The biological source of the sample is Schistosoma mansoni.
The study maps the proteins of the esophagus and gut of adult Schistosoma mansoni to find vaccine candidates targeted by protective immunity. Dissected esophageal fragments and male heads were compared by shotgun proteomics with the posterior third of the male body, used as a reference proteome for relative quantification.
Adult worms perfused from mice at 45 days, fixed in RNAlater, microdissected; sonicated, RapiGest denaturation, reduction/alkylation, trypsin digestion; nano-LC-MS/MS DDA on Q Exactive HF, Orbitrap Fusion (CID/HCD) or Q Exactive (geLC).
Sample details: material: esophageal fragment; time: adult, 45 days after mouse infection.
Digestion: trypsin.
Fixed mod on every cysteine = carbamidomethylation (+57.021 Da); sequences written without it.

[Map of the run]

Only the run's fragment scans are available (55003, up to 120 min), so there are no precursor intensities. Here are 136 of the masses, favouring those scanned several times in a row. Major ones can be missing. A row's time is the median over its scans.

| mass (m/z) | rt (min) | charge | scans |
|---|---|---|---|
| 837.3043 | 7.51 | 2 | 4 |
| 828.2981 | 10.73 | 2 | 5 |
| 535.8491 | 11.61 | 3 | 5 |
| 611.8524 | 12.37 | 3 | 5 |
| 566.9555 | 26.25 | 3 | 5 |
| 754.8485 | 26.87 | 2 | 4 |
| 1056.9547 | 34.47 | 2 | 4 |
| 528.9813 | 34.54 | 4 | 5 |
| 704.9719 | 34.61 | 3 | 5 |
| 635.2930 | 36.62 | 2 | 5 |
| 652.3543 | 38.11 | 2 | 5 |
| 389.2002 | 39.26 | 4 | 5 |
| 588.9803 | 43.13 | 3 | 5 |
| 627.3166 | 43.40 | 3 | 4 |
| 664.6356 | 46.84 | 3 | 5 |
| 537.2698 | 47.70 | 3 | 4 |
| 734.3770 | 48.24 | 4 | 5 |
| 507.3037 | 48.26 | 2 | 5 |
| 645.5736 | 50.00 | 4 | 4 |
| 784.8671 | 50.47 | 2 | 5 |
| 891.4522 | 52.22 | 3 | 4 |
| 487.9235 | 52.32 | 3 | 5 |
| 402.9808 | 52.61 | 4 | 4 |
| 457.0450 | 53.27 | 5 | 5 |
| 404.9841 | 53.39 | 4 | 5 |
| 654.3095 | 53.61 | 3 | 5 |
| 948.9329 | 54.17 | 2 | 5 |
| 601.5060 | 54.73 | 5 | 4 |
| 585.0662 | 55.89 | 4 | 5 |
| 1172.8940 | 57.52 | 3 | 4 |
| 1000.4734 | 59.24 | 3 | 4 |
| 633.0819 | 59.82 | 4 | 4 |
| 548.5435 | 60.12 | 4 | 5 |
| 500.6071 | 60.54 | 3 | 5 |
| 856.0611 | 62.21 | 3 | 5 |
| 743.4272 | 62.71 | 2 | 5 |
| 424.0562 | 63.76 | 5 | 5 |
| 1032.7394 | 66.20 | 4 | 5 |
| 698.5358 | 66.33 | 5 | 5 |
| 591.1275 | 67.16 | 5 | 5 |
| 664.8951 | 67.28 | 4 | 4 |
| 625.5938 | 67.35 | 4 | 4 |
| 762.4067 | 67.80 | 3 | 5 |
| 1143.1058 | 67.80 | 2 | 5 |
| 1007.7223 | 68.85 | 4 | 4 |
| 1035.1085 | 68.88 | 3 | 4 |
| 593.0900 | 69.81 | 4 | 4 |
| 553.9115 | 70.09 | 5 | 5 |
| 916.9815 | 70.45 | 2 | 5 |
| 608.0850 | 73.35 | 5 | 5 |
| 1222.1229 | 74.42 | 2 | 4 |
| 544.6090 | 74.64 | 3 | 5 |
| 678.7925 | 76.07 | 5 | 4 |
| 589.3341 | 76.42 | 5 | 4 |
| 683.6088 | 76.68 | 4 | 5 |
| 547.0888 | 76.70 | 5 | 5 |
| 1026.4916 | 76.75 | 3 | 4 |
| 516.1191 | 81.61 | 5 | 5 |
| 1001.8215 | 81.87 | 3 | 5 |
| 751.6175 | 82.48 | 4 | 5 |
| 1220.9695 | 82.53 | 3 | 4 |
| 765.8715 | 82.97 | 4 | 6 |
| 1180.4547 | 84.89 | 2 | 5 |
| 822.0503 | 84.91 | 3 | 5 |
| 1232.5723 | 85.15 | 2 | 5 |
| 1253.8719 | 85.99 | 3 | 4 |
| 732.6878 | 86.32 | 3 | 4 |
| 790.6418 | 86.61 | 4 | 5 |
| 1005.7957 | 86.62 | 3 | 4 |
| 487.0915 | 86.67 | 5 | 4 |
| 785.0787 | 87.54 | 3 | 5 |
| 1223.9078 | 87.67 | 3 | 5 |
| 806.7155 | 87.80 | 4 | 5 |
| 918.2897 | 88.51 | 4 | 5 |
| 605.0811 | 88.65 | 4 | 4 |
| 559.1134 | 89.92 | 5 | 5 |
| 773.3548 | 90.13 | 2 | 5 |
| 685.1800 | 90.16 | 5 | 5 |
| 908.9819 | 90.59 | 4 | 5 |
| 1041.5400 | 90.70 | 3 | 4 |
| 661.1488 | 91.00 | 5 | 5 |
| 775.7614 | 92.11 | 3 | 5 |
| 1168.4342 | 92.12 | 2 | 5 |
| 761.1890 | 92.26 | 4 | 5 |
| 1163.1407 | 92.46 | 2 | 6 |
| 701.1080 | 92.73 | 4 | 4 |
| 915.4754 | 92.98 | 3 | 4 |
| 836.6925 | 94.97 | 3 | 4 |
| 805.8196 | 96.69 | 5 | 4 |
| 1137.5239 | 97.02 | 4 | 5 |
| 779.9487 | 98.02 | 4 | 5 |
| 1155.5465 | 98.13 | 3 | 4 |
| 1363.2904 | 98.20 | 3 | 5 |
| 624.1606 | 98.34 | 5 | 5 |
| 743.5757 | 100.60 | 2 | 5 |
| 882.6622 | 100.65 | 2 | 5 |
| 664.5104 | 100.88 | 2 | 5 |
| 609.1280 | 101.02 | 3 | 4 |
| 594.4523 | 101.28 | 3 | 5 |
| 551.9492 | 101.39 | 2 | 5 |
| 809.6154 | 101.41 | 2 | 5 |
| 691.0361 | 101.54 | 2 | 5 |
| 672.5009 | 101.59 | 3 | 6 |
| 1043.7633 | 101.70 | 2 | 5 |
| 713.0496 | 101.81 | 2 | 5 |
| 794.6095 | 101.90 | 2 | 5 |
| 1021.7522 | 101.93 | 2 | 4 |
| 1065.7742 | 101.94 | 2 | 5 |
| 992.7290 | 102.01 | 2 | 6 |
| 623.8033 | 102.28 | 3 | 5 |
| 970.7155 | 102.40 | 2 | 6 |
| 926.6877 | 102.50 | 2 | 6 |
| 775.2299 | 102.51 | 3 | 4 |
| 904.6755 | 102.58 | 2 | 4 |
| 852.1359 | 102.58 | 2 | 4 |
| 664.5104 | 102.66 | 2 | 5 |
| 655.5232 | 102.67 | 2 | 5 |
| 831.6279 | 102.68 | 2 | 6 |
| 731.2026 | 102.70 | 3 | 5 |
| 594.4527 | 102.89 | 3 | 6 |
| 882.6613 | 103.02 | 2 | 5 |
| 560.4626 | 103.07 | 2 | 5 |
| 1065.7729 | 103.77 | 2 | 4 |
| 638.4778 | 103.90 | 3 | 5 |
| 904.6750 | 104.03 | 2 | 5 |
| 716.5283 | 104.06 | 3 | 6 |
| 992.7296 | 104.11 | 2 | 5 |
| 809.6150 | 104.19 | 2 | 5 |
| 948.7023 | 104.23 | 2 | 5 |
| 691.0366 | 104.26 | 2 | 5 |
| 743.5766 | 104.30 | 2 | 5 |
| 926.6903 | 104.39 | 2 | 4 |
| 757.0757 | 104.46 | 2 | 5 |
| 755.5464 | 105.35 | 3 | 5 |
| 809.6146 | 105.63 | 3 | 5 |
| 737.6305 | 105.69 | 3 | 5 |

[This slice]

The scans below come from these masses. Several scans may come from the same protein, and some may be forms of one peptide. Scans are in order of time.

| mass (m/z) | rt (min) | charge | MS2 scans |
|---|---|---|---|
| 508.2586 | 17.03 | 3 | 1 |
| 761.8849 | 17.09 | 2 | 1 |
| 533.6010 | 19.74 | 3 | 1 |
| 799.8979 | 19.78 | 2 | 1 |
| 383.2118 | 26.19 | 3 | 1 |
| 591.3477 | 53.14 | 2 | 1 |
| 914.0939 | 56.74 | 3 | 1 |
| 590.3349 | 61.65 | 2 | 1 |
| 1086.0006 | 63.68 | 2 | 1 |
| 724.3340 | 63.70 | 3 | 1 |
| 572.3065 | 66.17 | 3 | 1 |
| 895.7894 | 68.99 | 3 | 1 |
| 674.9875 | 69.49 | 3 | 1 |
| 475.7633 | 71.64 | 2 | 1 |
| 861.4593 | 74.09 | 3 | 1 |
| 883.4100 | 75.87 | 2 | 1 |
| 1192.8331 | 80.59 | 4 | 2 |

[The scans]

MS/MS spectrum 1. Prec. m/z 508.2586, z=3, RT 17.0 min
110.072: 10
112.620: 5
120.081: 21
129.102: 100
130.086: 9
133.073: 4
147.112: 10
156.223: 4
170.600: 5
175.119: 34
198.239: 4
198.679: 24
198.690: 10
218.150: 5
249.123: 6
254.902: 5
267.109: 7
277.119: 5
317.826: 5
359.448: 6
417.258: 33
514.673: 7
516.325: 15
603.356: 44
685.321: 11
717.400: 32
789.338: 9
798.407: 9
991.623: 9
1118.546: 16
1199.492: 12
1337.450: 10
ID: KFESANENSVNKR 99%
Interpreted peaks: 175.119 is y1, 417.258 is y3, 516.325 is y4, 603.356 is y5, 717.400 is y6, 1118.546 is y10, 789.338 is b7-NH3, 249.123 is int. FE-CO, 277.119 is int. FE, 120.081 is Imm-F

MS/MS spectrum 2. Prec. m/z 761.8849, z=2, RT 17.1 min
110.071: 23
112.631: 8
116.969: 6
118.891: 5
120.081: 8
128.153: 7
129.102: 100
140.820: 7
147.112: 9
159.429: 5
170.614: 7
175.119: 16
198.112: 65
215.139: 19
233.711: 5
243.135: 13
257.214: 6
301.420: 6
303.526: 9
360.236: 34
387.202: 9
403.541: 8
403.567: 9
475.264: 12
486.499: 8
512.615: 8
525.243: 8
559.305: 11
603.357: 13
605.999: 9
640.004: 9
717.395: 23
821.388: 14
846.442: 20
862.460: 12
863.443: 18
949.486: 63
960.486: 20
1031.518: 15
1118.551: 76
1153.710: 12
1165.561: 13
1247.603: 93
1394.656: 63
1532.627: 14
The same neutral mass as scan 1, in a different charge state and at about the same time. Recurring here: scan 1's y1, y5, y6 and y10.
ID: KFESANENSVNKR 99%
Interpreted peaks: 175.119 is y1, 603.357 is y5, 717.395 is y6, 846.442 is y7, 960.486 is y8, 1031.518 is y9, 1118.551 is y10, 1247.603 is y11, 1394.656 is y12, 387.202 is b3-H2O, 120.081 is Imm-F

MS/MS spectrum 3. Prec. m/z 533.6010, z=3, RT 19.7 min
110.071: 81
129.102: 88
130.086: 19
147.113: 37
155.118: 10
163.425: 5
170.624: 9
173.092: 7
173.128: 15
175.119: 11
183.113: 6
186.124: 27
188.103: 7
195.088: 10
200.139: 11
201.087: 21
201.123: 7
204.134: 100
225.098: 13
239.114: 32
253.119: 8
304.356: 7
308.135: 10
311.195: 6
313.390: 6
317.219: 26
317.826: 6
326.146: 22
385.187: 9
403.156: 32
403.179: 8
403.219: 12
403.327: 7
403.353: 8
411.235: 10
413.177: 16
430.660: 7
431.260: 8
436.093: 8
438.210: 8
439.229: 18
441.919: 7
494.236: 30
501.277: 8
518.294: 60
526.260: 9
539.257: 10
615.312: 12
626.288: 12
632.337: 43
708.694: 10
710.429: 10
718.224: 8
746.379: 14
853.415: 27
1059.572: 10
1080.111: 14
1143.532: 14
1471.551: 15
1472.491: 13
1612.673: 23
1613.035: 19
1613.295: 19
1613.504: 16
ID: ISTHSVNNNNSNIGK 99%
Interpreted peaks: 147.113 is y1, 204.134 is y2, 317.219 is y3, 431.260 is y4, 518.294 is y5, 632.337 is y6, 746.379 is y7, 201.123 is b2, 439.229 is b4, 526.260 is b5, 853.415 is b8, 129.102 is y1-H2O, 130.086 is y1-NH3, 186.124 is y2-H2O, 615.312 is y6-NH3, 1143.532 is y11-NH3, 183.113 is b2-H2O, 173.128 is a2, 411.235 is a4, 225.098 is int. HS, 239.114 is int. TH, 308.135 is int. STH-H2O, 326.146 is int. STH, 413.177 is int. STHS, 438.210 is int. HSVN, 110.071 is Imm-H

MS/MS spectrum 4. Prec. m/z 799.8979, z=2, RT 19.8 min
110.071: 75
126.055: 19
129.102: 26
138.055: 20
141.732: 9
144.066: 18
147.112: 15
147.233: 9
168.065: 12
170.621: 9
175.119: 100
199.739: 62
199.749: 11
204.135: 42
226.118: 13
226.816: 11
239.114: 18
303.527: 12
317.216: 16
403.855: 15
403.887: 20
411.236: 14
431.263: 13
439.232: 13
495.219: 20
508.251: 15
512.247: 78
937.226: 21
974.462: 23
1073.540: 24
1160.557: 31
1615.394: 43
The same neutral mass as scan 3, at another charge and at about the same time. The peaks in common include that scan's b4, y1, y2, y3 and y4.
ID: ISTHSVNNNNSNIGK 99%
Interpreted peaks: 147.112 is y1, 204.135 is y2, 317.216 is y3, 431.263 is y4, 974.462 is y9, 1073.540 is y10, 1160.557 is y11, 439.232 is b4, 129.102 is y1-H2O, 508.251 is b5-H2O, 411.236 is a4, 110.071 is Imm-H

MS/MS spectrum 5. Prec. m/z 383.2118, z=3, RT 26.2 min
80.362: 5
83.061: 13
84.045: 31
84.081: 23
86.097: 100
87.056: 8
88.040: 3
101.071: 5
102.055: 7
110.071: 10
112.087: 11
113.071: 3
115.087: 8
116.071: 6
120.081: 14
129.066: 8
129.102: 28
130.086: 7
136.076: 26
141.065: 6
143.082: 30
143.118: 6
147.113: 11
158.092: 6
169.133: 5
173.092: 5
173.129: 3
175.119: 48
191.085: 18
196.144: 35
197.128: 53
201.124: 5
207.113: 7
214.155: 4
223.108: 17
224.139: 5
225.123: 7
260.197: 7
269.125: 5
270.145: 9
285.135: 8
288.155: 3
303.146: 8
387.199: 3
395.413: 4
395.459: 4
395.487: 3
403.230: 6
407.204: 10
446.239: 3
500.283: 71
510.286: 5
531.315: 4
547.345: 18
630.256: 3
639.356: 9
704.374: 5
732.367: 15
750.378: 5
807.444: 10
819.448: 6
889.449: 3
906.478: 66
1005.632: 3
ID: QLSYRPVER 99%
Interpreted peaks: 175.119 is y1, 403.230 is y3, 500.283 is y4, 819.448 is y6, 906.478 is y7, 510.286 is y8++, 158.092 is y1-NH3, 639.356 is y5-NH3, 889.449 is y7-NH3, 224.139 is b2-H2O, 225.123 is b2-NH3, 101.071 is a1, 214.155 is a2, 169.133 is int. PV-CO, 173.129 is int. LS-CO, 197.128 is int. PV, 201.124 is int. LS, 407.204 is int. SYR, 84.045 is Imm-E-H2O, 86.097 is Imm-L/I, 102.055 is Imm-E, 112.087 is Imm-R-NH3, 136.076 is Imm-Y

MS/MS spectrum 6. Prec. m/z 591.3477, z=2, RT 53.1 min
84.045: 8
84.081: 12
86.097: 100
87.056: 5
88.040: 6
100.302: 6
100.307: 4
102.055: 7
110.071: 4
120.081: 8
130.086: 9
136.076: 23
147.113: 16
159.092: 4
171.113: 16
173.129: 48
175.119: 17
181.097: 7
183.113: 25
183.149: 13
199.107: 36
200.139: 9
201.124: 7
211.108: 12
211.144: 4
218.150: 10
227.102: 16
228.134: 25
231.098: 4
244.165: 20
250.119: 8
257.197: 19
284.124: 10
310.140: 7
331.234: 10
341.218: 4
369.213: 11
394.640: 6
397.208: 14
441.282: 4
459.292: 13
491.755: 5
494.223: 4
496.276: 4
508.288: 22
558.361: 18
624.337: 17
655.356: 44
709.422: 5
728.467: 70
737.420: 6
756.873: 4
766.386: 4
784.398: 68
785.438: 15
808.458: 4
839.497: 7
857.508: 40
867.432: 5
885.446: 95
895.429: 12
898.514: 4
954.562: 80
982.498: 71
ID: LNPEGLVQLAK 99%
Interpreted peaks: 147.113 is y1, 218.150 is y2, 331.234 is y3, 459.292 is y4, 558.361 is y5, 728.467 is y7, 857.508 is y8, 954.562 is y9, 228.134 is b2, 624.337 is b6, 130.086 is y1-NH3, 201.124 is y2-NH3, 441.282 is y4-H2O, 839.497 is y8-H2O, 211.108 is b2-NH3, 494.223 is b5-NH3, 200.139 is a2, 284.124 is int. PEG, 341.218 is int. LVQ, 397.208 is int. PEGL, 496.276 is int. PEGLV, 84.045 is Imm-E-H2O, 84.081 is Imm-K-NH3, 86.097 is Imm-L/I, 87.056 is Imm-N, 102.055 is Imm-E

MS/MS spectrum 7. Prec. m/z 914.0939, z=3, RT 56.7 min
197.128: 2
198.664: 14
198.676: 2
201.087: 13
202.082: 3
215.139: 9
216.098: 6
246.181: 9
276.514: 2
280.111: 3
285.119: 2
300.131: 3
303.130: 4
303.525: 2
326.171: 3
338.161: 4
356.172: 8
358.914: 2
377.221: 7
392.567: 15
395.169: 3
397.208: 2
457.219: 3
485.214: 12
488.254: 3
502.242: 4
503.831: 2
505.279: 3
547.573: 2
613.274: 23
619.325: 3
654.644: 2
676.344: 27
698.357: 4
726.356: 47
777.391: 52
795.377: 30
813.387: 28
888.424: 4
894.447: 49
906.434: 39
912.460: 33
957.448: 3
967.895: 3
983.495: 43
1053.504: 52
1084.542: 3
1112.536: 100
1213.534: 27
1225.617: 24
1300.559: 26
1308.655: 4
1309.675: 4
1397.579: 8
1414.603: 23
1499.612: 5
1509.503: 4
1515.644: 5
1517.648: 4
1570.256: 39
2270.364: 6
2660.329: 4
ID: AFHEQLSVAEITNSCFETGNQMVK 99%
Interpreted peaks: 246.181 is y2, 377.221 is y3, 505.279 is y4, 619.325 is y5, 676.344 is y6, 777.391 is y7, 906.434 is y8, 1053.504 is y9, 1213.534 is y10, 1300.559 is y11, 1414.603 is y12, 1515.644 is y13, 356.172 is b3, 485.214 is b4, 613.274 is b5, 726.356 is b6, 813.387 is b7, 912.460 is b8, 983.495 is b9, 1112.536 is b10, 1225.617 is b11, 488.254 is y4-NH3, 888.424 is y8-H2O, 1397.579 is y12-NH3, 338.161 is b3-H2O, 795.377 is b7-H2O, 894.447 is b8-H2O, 1308.655 is b12-H2O, 457.219 is a4, 698.357 is a6, 1084.542 is a10, 197.128 is int. IT-H2O, 201.087 is int. AE, 202.082 is int. NS, 215.139 is int. IT, 216.098 is int. TN, 285.119 is int. TNS-H2O, 300.131 is int. GNQ, 303.130 is int. TNS, 395.169 is int. HEQ

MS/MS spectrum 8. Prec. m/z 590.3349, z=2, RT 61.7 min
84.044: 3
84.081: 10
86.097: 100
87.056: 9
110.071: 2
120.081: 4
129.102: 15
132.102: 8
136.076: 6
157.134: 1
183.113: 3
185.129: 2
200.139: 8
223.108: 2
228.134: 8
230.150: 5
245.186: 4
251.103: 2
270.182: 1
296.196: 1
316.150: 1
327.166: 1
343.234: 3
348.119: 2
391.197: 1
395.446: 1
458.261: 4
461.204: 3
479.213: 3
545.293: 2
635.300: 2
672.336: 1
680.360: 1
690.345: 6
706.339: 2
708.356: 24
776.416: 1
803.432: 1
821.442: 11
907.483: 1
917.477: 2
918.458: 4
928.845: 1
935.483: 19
ID: TKIDSYINIL 99%
Interpreted peaks: 132.102 is y1, 245.186 is y2, 230.150 is b2, 343.234 is b3, 458.261 is b4, 545.293 is b5, 708.356 is b6, 821.442 is b7, 935.483 is b8, 690.345 is b6-H2O, 803.432 is b7-H2O, 917.477 is b8-H2O, 918.458 is b8-NH3, 680.360 is a6, 907.483 is a8, 200.139 is int. IN-CO, 223.108 is int. SY-CO, 228.134 is int. IN, 251.103 is int. SY, 316.150 is int. IDS, 391.197 is int. YIN, 479.213 is int. IDSY, 84.081 is Imm-K-NH3, 86.097 is Imm-L/I, 87.056 is Imm-N, 136.076 is Imm-Y

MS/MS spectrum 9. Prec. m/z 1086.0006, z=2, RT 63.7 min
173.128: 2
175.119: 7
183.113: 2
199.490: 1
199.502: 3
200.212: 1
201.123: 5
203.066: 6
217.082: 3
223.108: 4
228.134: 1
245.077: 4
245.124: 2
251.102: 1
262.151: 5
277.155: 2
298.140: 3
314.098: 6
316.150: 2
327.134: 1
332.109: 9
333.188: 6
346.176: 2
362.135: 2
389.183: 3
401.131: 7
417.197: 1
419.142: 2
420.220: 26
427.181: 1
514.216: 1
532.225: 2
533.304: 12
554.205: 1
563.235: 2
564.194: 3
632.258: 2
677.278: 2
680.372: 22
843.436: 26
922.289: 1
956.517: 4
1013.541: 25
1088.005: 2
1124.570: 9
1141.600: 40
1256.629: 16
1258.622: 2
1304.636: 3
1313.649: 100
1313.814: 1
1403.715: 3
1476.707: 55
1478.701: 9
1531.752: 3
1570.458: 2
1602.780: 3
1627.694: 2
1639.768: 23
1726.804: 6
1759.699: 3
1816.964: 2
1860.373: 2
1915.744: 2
ID: LSDESYYGDQGLYFISASR 99%
Interpreted peaks: 175.119 is y1, 262.151 is y2, 333.188 is y3, 420.220 is y4, 533.304 is y5, 680.372 is y6, 843.436 is y7, 956.517 is y8, 1013.541 is y9, 1141.600 is y10, 1256.629 is y11, 1313.649 is y12, 1476.707 is y13, 1639.768 is y14, 1726.804 is y15, 201.123 is b2, 316.150 is b3, 532.225 is b5, 245.124 is y2-NH3, 1124.570 is y10-NH3, 183.113 is b2-H2O, 298.140 is b3-H2O, 427.181 is b4-H2O, 514.216 is b5-H2O, 677.278 is b6-H2O, 173.128 is a2, 203.066 is int. SD, 217.082 is int. ES, 223.108 is int. SY-CO, 245.077 is int. DE, 251.102 is int. SY, 277.155 is int. LY, 314.098 is int. SDE-H2O, 327.134 is int. YY, 332.109 is int. SDE, 419.142 is int. SDES

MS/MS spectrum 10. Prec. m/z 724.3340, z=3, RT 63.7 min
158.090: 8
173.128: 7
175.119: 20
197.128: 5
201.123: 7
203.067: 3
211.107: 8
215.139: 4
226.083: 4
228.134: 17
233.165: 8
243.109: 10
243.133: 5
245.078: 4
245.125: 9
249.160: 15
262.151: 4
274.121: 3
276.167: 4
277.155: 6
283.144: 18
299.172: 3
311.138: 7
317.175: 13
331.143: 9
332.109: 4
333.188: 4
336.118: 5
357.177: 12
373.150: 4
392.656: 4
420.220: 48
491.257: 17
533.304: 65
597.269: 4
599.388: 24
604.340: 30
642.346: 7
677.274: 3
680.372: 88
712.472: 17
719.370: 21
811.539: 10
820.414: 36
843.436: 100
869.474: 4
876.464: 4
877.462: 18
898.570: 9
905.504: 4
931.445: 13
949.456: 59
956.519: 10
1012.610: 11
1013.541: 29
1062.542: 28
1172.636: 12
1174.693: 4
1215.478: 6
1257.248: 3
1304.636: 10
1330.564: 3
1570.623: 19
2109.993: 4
The same neutral mass as scan 9, at another charge and at about the same time. Recurring here: that scan's y2, y3, y4, y5, y6, y7, y8 and y9.
ID: LSDESYYGDQGLYFISASR 99%
Interpreted peaks: 175.119 is y1, 262.151 is y2, 333.188 is y3, 420.220 is y4, 533.304 is y5, 680.372 is y6, 843.436 is y7, 956.519 is y8, 1013.541 is y9, 201.123 is b2, 1215.478 is b11, 158.090 is y1-NH3, 245.125 is y2-NH3, 677.274 is b6-H2O, 173.128 is a2, 203.067 is int. SD, 245.078 is int. DE, 249.160 is int. LY-CO, 277.155 is int. LY, 283.144 is int. YF-CO, 299.172 is int. QGL, 311.138 is int. YF, 332.109 is int. SDE, 336.118 is int. YGD
Another precursor seems to contribute: VQELTAQVNQLETDLSQTR [z=3] - 228.134 is b2, 276.167 is y2, 357.177 is b3, 491.257 is y4, 604.340 is y5, 642.346 is b6, 719.370 is y6, 820.414 is y7, 869.474 is b8, 949.456 is y8, 1062.542 is y9, 1304.636 is y11

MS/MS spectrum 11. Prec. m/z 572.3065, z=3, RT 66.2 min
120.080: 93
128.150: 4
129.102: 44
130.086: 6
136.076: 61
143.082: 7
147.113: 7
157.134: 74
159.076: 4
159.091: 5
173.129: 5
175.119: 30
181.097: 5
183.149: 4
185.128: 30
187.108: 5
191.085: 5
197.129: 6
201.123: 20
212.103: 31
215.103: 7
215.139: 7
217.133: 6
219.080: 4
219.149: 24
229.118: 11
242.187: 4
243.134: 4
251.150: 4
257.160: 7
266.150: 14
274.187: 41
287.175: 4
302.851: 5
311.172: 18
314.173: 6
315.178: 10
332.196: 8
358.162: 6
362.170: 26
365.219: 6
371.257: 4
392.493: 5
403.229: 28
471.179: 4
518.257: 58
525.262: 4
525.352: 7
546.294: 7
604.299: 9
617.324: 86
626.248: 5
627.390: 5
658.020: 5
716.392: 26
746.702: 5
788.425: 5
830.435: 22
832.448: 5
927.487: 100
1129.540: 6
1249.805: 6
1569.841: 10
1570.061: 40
ID: AIFVDLEPNVVDEVR 99%
Interpreted peaks: 175.119 is y1, 274.187 is y2, 403.229 is y3, 518.257 is y4, 617.324 is y5, 716.392 is y6, 830.435 is y7, 927.487 is y8, 185.128 is b2, 332.196 is b3, 546.294 is b5, 788.425 is b7, 257.160 is y2-NH3, 157.134 is a2, 187.108 is int. VD-CO, 201.123 is int. DL-CO, 212.103 is int. PN, 215.103 is int. VD, 215.139 is int. LE-CO, 229.118 is int. DL, 243.134 is int. LE, 311.172 is int. PNV, 314.173 is int. VVD, 358.162 is int. DLE, 362.170 is int. FVD, 120.080 is Imm-F

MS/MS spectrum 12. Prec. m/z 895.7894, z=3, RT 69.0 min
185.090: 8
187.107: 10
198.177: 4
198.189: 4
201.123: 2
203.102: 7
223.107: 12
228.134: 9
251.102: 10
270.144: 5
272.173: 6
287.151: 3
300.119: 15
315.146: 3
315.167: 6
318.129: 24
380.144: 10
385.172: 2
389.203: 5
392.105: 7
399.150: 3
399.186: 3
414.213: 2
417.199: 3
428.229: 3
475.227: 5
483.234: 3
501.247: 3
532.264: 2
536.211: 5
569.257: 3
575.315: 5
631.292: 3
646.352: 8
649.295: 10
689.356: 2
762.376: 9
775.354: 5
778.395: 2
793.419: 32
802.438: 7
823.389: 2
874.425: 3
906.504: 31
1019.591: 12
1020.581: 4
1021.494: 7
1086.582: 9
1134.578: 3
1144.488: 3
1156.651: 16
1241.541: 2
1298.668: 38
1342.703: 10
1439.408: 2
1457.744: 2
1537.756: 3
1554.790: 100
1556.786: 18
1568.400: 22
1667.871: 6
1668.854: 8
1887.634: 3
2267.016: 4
ID: TTDVTSVQWLPDGEHLIFATTTPR 99%
Interpreted peaks: 272.173 is y2, 575.315 is y5, 646.352 is y6, 793.419 is y7, 906.504 is y8, 1019.591 is y9, 1156.651 is y10, 1342.703 is y12, 1457.744 is y13, 1554.790 is y14, 1667.871 is y15, 203.102 is b2, 318.129 is b3, 417.199 is b4, 315.167 is y6-NH3++, 1537.756 is y14-NH3, 185.090 is b2-H2O, 300.119 is b3-H2O, 399.186 is b4-H2O, 389.203 is a4, 187.107 is int. SV, 201.123 is int. VT, 228.134 is int. VQ, 287.151 is int. QW-CO, 315.146 is int. QW, 399.150 is int. PDGE, 414.213 is int. VQW, 428.229 is int. QWL, 501.247 is int. SVQW, 536.211 is int. PDGEH, 649.295 is int. PDGEHL

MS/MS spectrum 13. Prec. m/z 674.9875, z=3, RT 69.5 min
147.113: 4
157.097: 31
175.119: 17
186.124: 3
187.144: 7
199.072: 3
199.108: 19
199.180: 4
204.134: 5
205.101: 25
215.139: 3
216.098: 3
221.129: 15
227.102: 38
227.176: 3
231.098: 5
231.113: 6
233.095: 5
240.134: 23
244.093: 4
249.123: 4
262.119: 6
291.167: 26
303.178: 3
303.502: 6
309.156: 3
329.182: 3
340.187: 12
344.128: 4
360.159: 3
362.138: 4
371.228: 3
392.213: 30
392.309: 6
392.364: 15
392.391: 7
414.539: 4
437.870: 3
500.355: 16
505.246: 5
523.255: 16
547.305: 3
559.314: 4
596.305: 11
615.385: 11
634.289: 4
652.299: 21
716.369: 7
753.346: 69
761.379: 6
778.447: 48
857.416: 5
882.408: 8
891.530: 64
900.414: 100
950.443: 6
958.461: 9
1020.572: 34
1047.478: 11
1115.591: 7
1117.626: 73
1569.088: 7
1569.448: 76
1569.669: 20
ID: EKIDGAFNTFFTEMTSGK 99%
Interpreted peaks: 147.113 is y1, 204.134 is y2, 291.167 is y3, 392.213 is y4, 523.255 is y5, 652.299 is y6, 753.346 is y7, 900.414 is y8, 1047.478 is y9, 371.228 is b3, 761.379 is b7, 186.124 is y2-H2O, 505.246 is y5-H2O, 634.289 is y6-H2O, 882.408 is y8-H2O, 240.134 is b2-H2O, 596.305 is b6-H2O, 857.416 is b8-H2O, 958.461 is b9-H2O, 244.093 is int. DGA, 344.128 is int. TEM-H2O, 362.138 is int. TEM
Another precursor seems to contribute: TMPELYDLVLR [z=2] - 175.119 is y1, 233.095 is b2, 500.355 is y4, 615.385 is y5, 778.447 is y6, 891.530 is y7, 1020.572 is y8, 1117.626 is y9

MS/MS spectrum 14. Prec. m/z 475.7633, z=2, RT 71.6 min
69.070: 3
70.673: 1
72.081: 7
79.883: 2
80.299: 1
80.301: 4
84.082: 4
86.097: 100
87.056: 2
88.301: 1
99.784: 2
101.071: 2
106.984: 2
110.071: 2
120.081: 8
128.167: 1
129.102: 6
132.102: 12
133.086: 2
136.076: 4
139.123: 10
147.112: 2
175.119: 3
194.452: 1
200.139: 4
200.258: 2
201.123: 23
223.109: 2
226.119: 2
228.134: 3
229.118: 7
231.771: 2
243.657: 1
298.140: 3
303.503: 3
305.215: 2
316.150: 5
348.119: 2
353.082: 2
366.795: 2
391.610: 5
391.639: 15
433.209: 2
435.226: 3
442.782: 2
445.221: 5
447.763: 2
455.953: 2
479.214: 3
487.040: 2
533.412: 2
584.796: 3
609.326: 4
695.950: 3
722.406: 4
ID: IDSYINIL 25%
Interpreted peaks: 132.102 is y1, 722.406 is y6, 229.118 is b2, 316.150 is b3, 479.214 is b4, 298.140 is b3-H2O, 201.123 is a2, 200.139 is int. IN-CO, 228.134 is int. IN, 86.097 is Imm-L/I, 87.056 is Imm-N, 136.076 is Imm-Y

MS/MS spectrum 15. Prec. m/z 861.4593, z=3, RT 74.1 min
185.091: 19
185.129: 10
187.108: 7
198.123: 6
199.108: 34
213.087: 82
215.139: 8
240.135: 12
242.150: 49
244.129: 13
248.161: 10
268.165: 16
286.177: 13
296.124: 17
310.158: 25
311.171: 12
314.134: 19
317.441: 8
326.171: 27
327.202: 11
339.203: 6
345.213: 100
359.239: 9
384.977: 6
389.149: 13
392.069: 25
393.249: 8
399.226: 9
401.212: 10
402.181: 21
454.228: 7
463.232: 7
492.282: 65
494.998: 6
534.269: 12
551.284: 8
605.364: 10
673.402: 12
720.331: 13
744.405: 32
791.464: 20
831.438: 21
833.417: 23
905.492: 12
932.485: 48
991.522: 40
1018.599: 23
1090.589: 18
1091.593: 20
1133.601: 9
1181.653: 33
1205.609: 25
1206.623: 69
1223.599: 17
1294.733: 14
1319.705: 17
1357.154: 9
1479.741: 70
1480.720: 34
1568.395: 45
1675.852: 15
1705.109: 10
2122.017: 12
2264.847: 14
ID: AATPDLPAAVDHELYQVSVIFPTK 90%
Interpreted peaks: 248.161 is y2, 345.213 is y3, 492.282 is y4, 605.364 is y5, 791.464 is y7, 1018.599 is y9, 1181.653 is y10, 1294.733 is y11, 1675.852 is y14, 244.129 is b3, 327.202 is y3-H2O, 551.284 is b6-H2O, 240.135 is int. PAA, 242.150 is int. AAV, 268.165 is int. VSV-H2O, 286.177 is int. VSV, 296.124 is int. TPD-H2O, 314.134 is int. TPD, 326.171 is int. PDL, 339.203 is int. PAAV, 454.228 is int. PAAVD

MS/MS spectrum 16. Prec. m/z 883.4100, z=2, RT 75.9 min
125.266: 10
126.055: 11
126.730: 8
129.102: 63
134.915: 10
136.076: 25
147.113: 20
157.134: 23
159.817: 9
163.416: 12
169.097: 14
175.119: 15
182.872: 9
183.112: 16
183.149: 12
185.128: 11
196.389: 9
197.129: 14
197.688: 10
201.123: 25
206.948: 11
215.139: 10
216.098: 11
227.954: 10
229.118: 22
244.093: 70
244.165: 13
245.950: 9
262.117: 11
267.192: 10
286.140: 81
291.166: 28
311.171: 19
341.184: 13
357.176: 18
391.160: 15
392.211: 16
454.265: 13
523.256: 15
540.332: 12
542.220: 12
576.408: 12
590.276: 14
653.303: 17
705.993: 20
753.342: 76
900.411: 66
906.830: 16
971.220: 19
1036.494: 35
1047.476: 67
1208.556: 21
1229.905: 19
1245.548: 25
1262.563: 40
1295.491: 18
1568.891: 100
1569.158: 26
Compared with scan 13, this peptide measures about 257.14 Da lighter. The peaks in common include that scan's y1, y3, y4, y5, y7, y8 and y9.
ID: IDGAFNTFFTEMTSGK 99%
Interpreted peaks: 147.113 is y1, 291.166 is y3, 392.211 is y4, 523.256 is y5, 753.342 is y7, 900.411 is y8, 1047.476 is y9, 1262.563 is y11, 229.118 is b2, 286.140 is b3, 357.176 is b4, 129.102 is y1-H2O, 1245.548 is y11-NH3, 201.123 is a2, 244.093 is int. DGA, 391.160 is int. DGAF

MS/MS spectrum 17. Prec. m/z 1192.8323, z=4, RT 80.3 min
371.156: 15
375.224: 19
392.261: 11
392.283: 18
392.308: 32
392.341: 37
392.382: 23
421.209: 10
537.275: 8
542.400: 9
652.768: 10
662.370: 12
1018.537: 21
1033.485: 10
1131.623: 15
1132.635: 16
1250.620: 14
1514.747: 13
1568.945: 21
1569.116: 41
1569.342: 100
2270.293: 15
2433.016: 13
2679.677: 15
ID: no peptide assigned

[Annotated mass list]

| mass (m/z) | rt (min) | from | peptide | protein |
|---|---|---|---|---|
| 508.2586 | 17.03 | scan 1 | KFESANENSVNKR | Eukaryotic translation initiation factor 2A (A0A5K4EYW3) |
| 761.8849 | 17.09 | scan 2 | KFESANENSVNKR | Eukaryotic translation initiation factor 2A (A0A5K4EYW3) |
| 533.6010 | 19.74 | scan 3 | ISTHSVNNNNSNIGK | Eukaryotic translation initiation factor 2A (A0A5K4EYW3) |
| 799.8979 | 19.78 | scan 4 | ISTHSVNNNNSNIGK | Eukaryotic translation initiation factor 2A (A0A5K4EYW3) |
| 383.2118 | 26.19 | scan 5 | QLSYRPVER | Eukaryotic translation initiation factor 2A (A0A5K4EYW3) |
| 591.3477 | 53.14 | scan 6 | LNPEGLVQLAK | V-type proton ATPase subunit (A0A3Q0KI67) |
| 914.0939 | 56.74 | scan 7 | AFHEQLSVAEITNSCFETGNQMVK | Tubulin alpha chain (Q26444) |
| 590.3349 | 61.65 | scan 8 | TKIDSYINIL | V-type proton ATPase subunit (A0A3Q0KI67) |
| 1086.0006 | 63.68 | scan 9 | LSDESYYGDQGLYFISASR | Eukaryotic translation initiation factor 2A (A0A5K4EYW3) |
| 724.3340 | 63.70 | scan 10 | LSDESYYGDQGLYFISASR | Eukaryotic translation initiation factor 2A (A0A5K4EYW3) |
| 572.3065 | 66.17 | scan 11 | AIFVDLEPNVVDEVR | Tubulin alpha chain (Q26444) |
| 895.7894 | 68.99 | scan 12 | TTDVTSVQWLPDGEHLIFATTTPR | Eukaryotic translation initiation factor 2A (A0A5K4EYW3) |
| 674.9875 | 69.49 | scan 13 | EKIDGAFNTFFTEMTSGK | Tubulin alpha chain (Q26444) |
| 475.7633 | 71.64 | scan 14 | IDSYINIL (only a guess) | V-type proton ATPase subunit (A0A3Q0KI67), if the peptide is right |
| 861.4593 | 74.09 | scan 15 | AATPDLPAAVDHELYQVSVIFPTK | Eukaryotic translation initiation factor 2A (A0A5K4EYW3) |
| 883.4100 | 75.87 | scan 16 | IDGAFNTFFTEMTSGK | Tubulin alpha chain (Q26444) |
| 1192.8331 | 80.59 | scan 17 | unknown | - |

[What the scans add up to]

- Scans 1, 2, 3, 4, 5, 9, 10, 12 and 15: 6 peptides of Eukaryotic translation initiation factor 2A (A0A5K4EYW3). These scans cover residues 235-253, 365-388, 404-412, 418-441, 450-462 and 493-507 of its 616 residues.
- Scans 6 and 8: 2 peptides of V-type proton ATPase subunit (A0A3Q0KI67). These scans cover residues 250-260 and 345-354 of its 354 residues. Scan 14 may belong here too.
- Scans 7, 11, 13 and 16: 4 peptides of Tubulin alpha chain (Q26444). These scans cover residues 43-60, 65-79 and 281-304 of its 451 residues.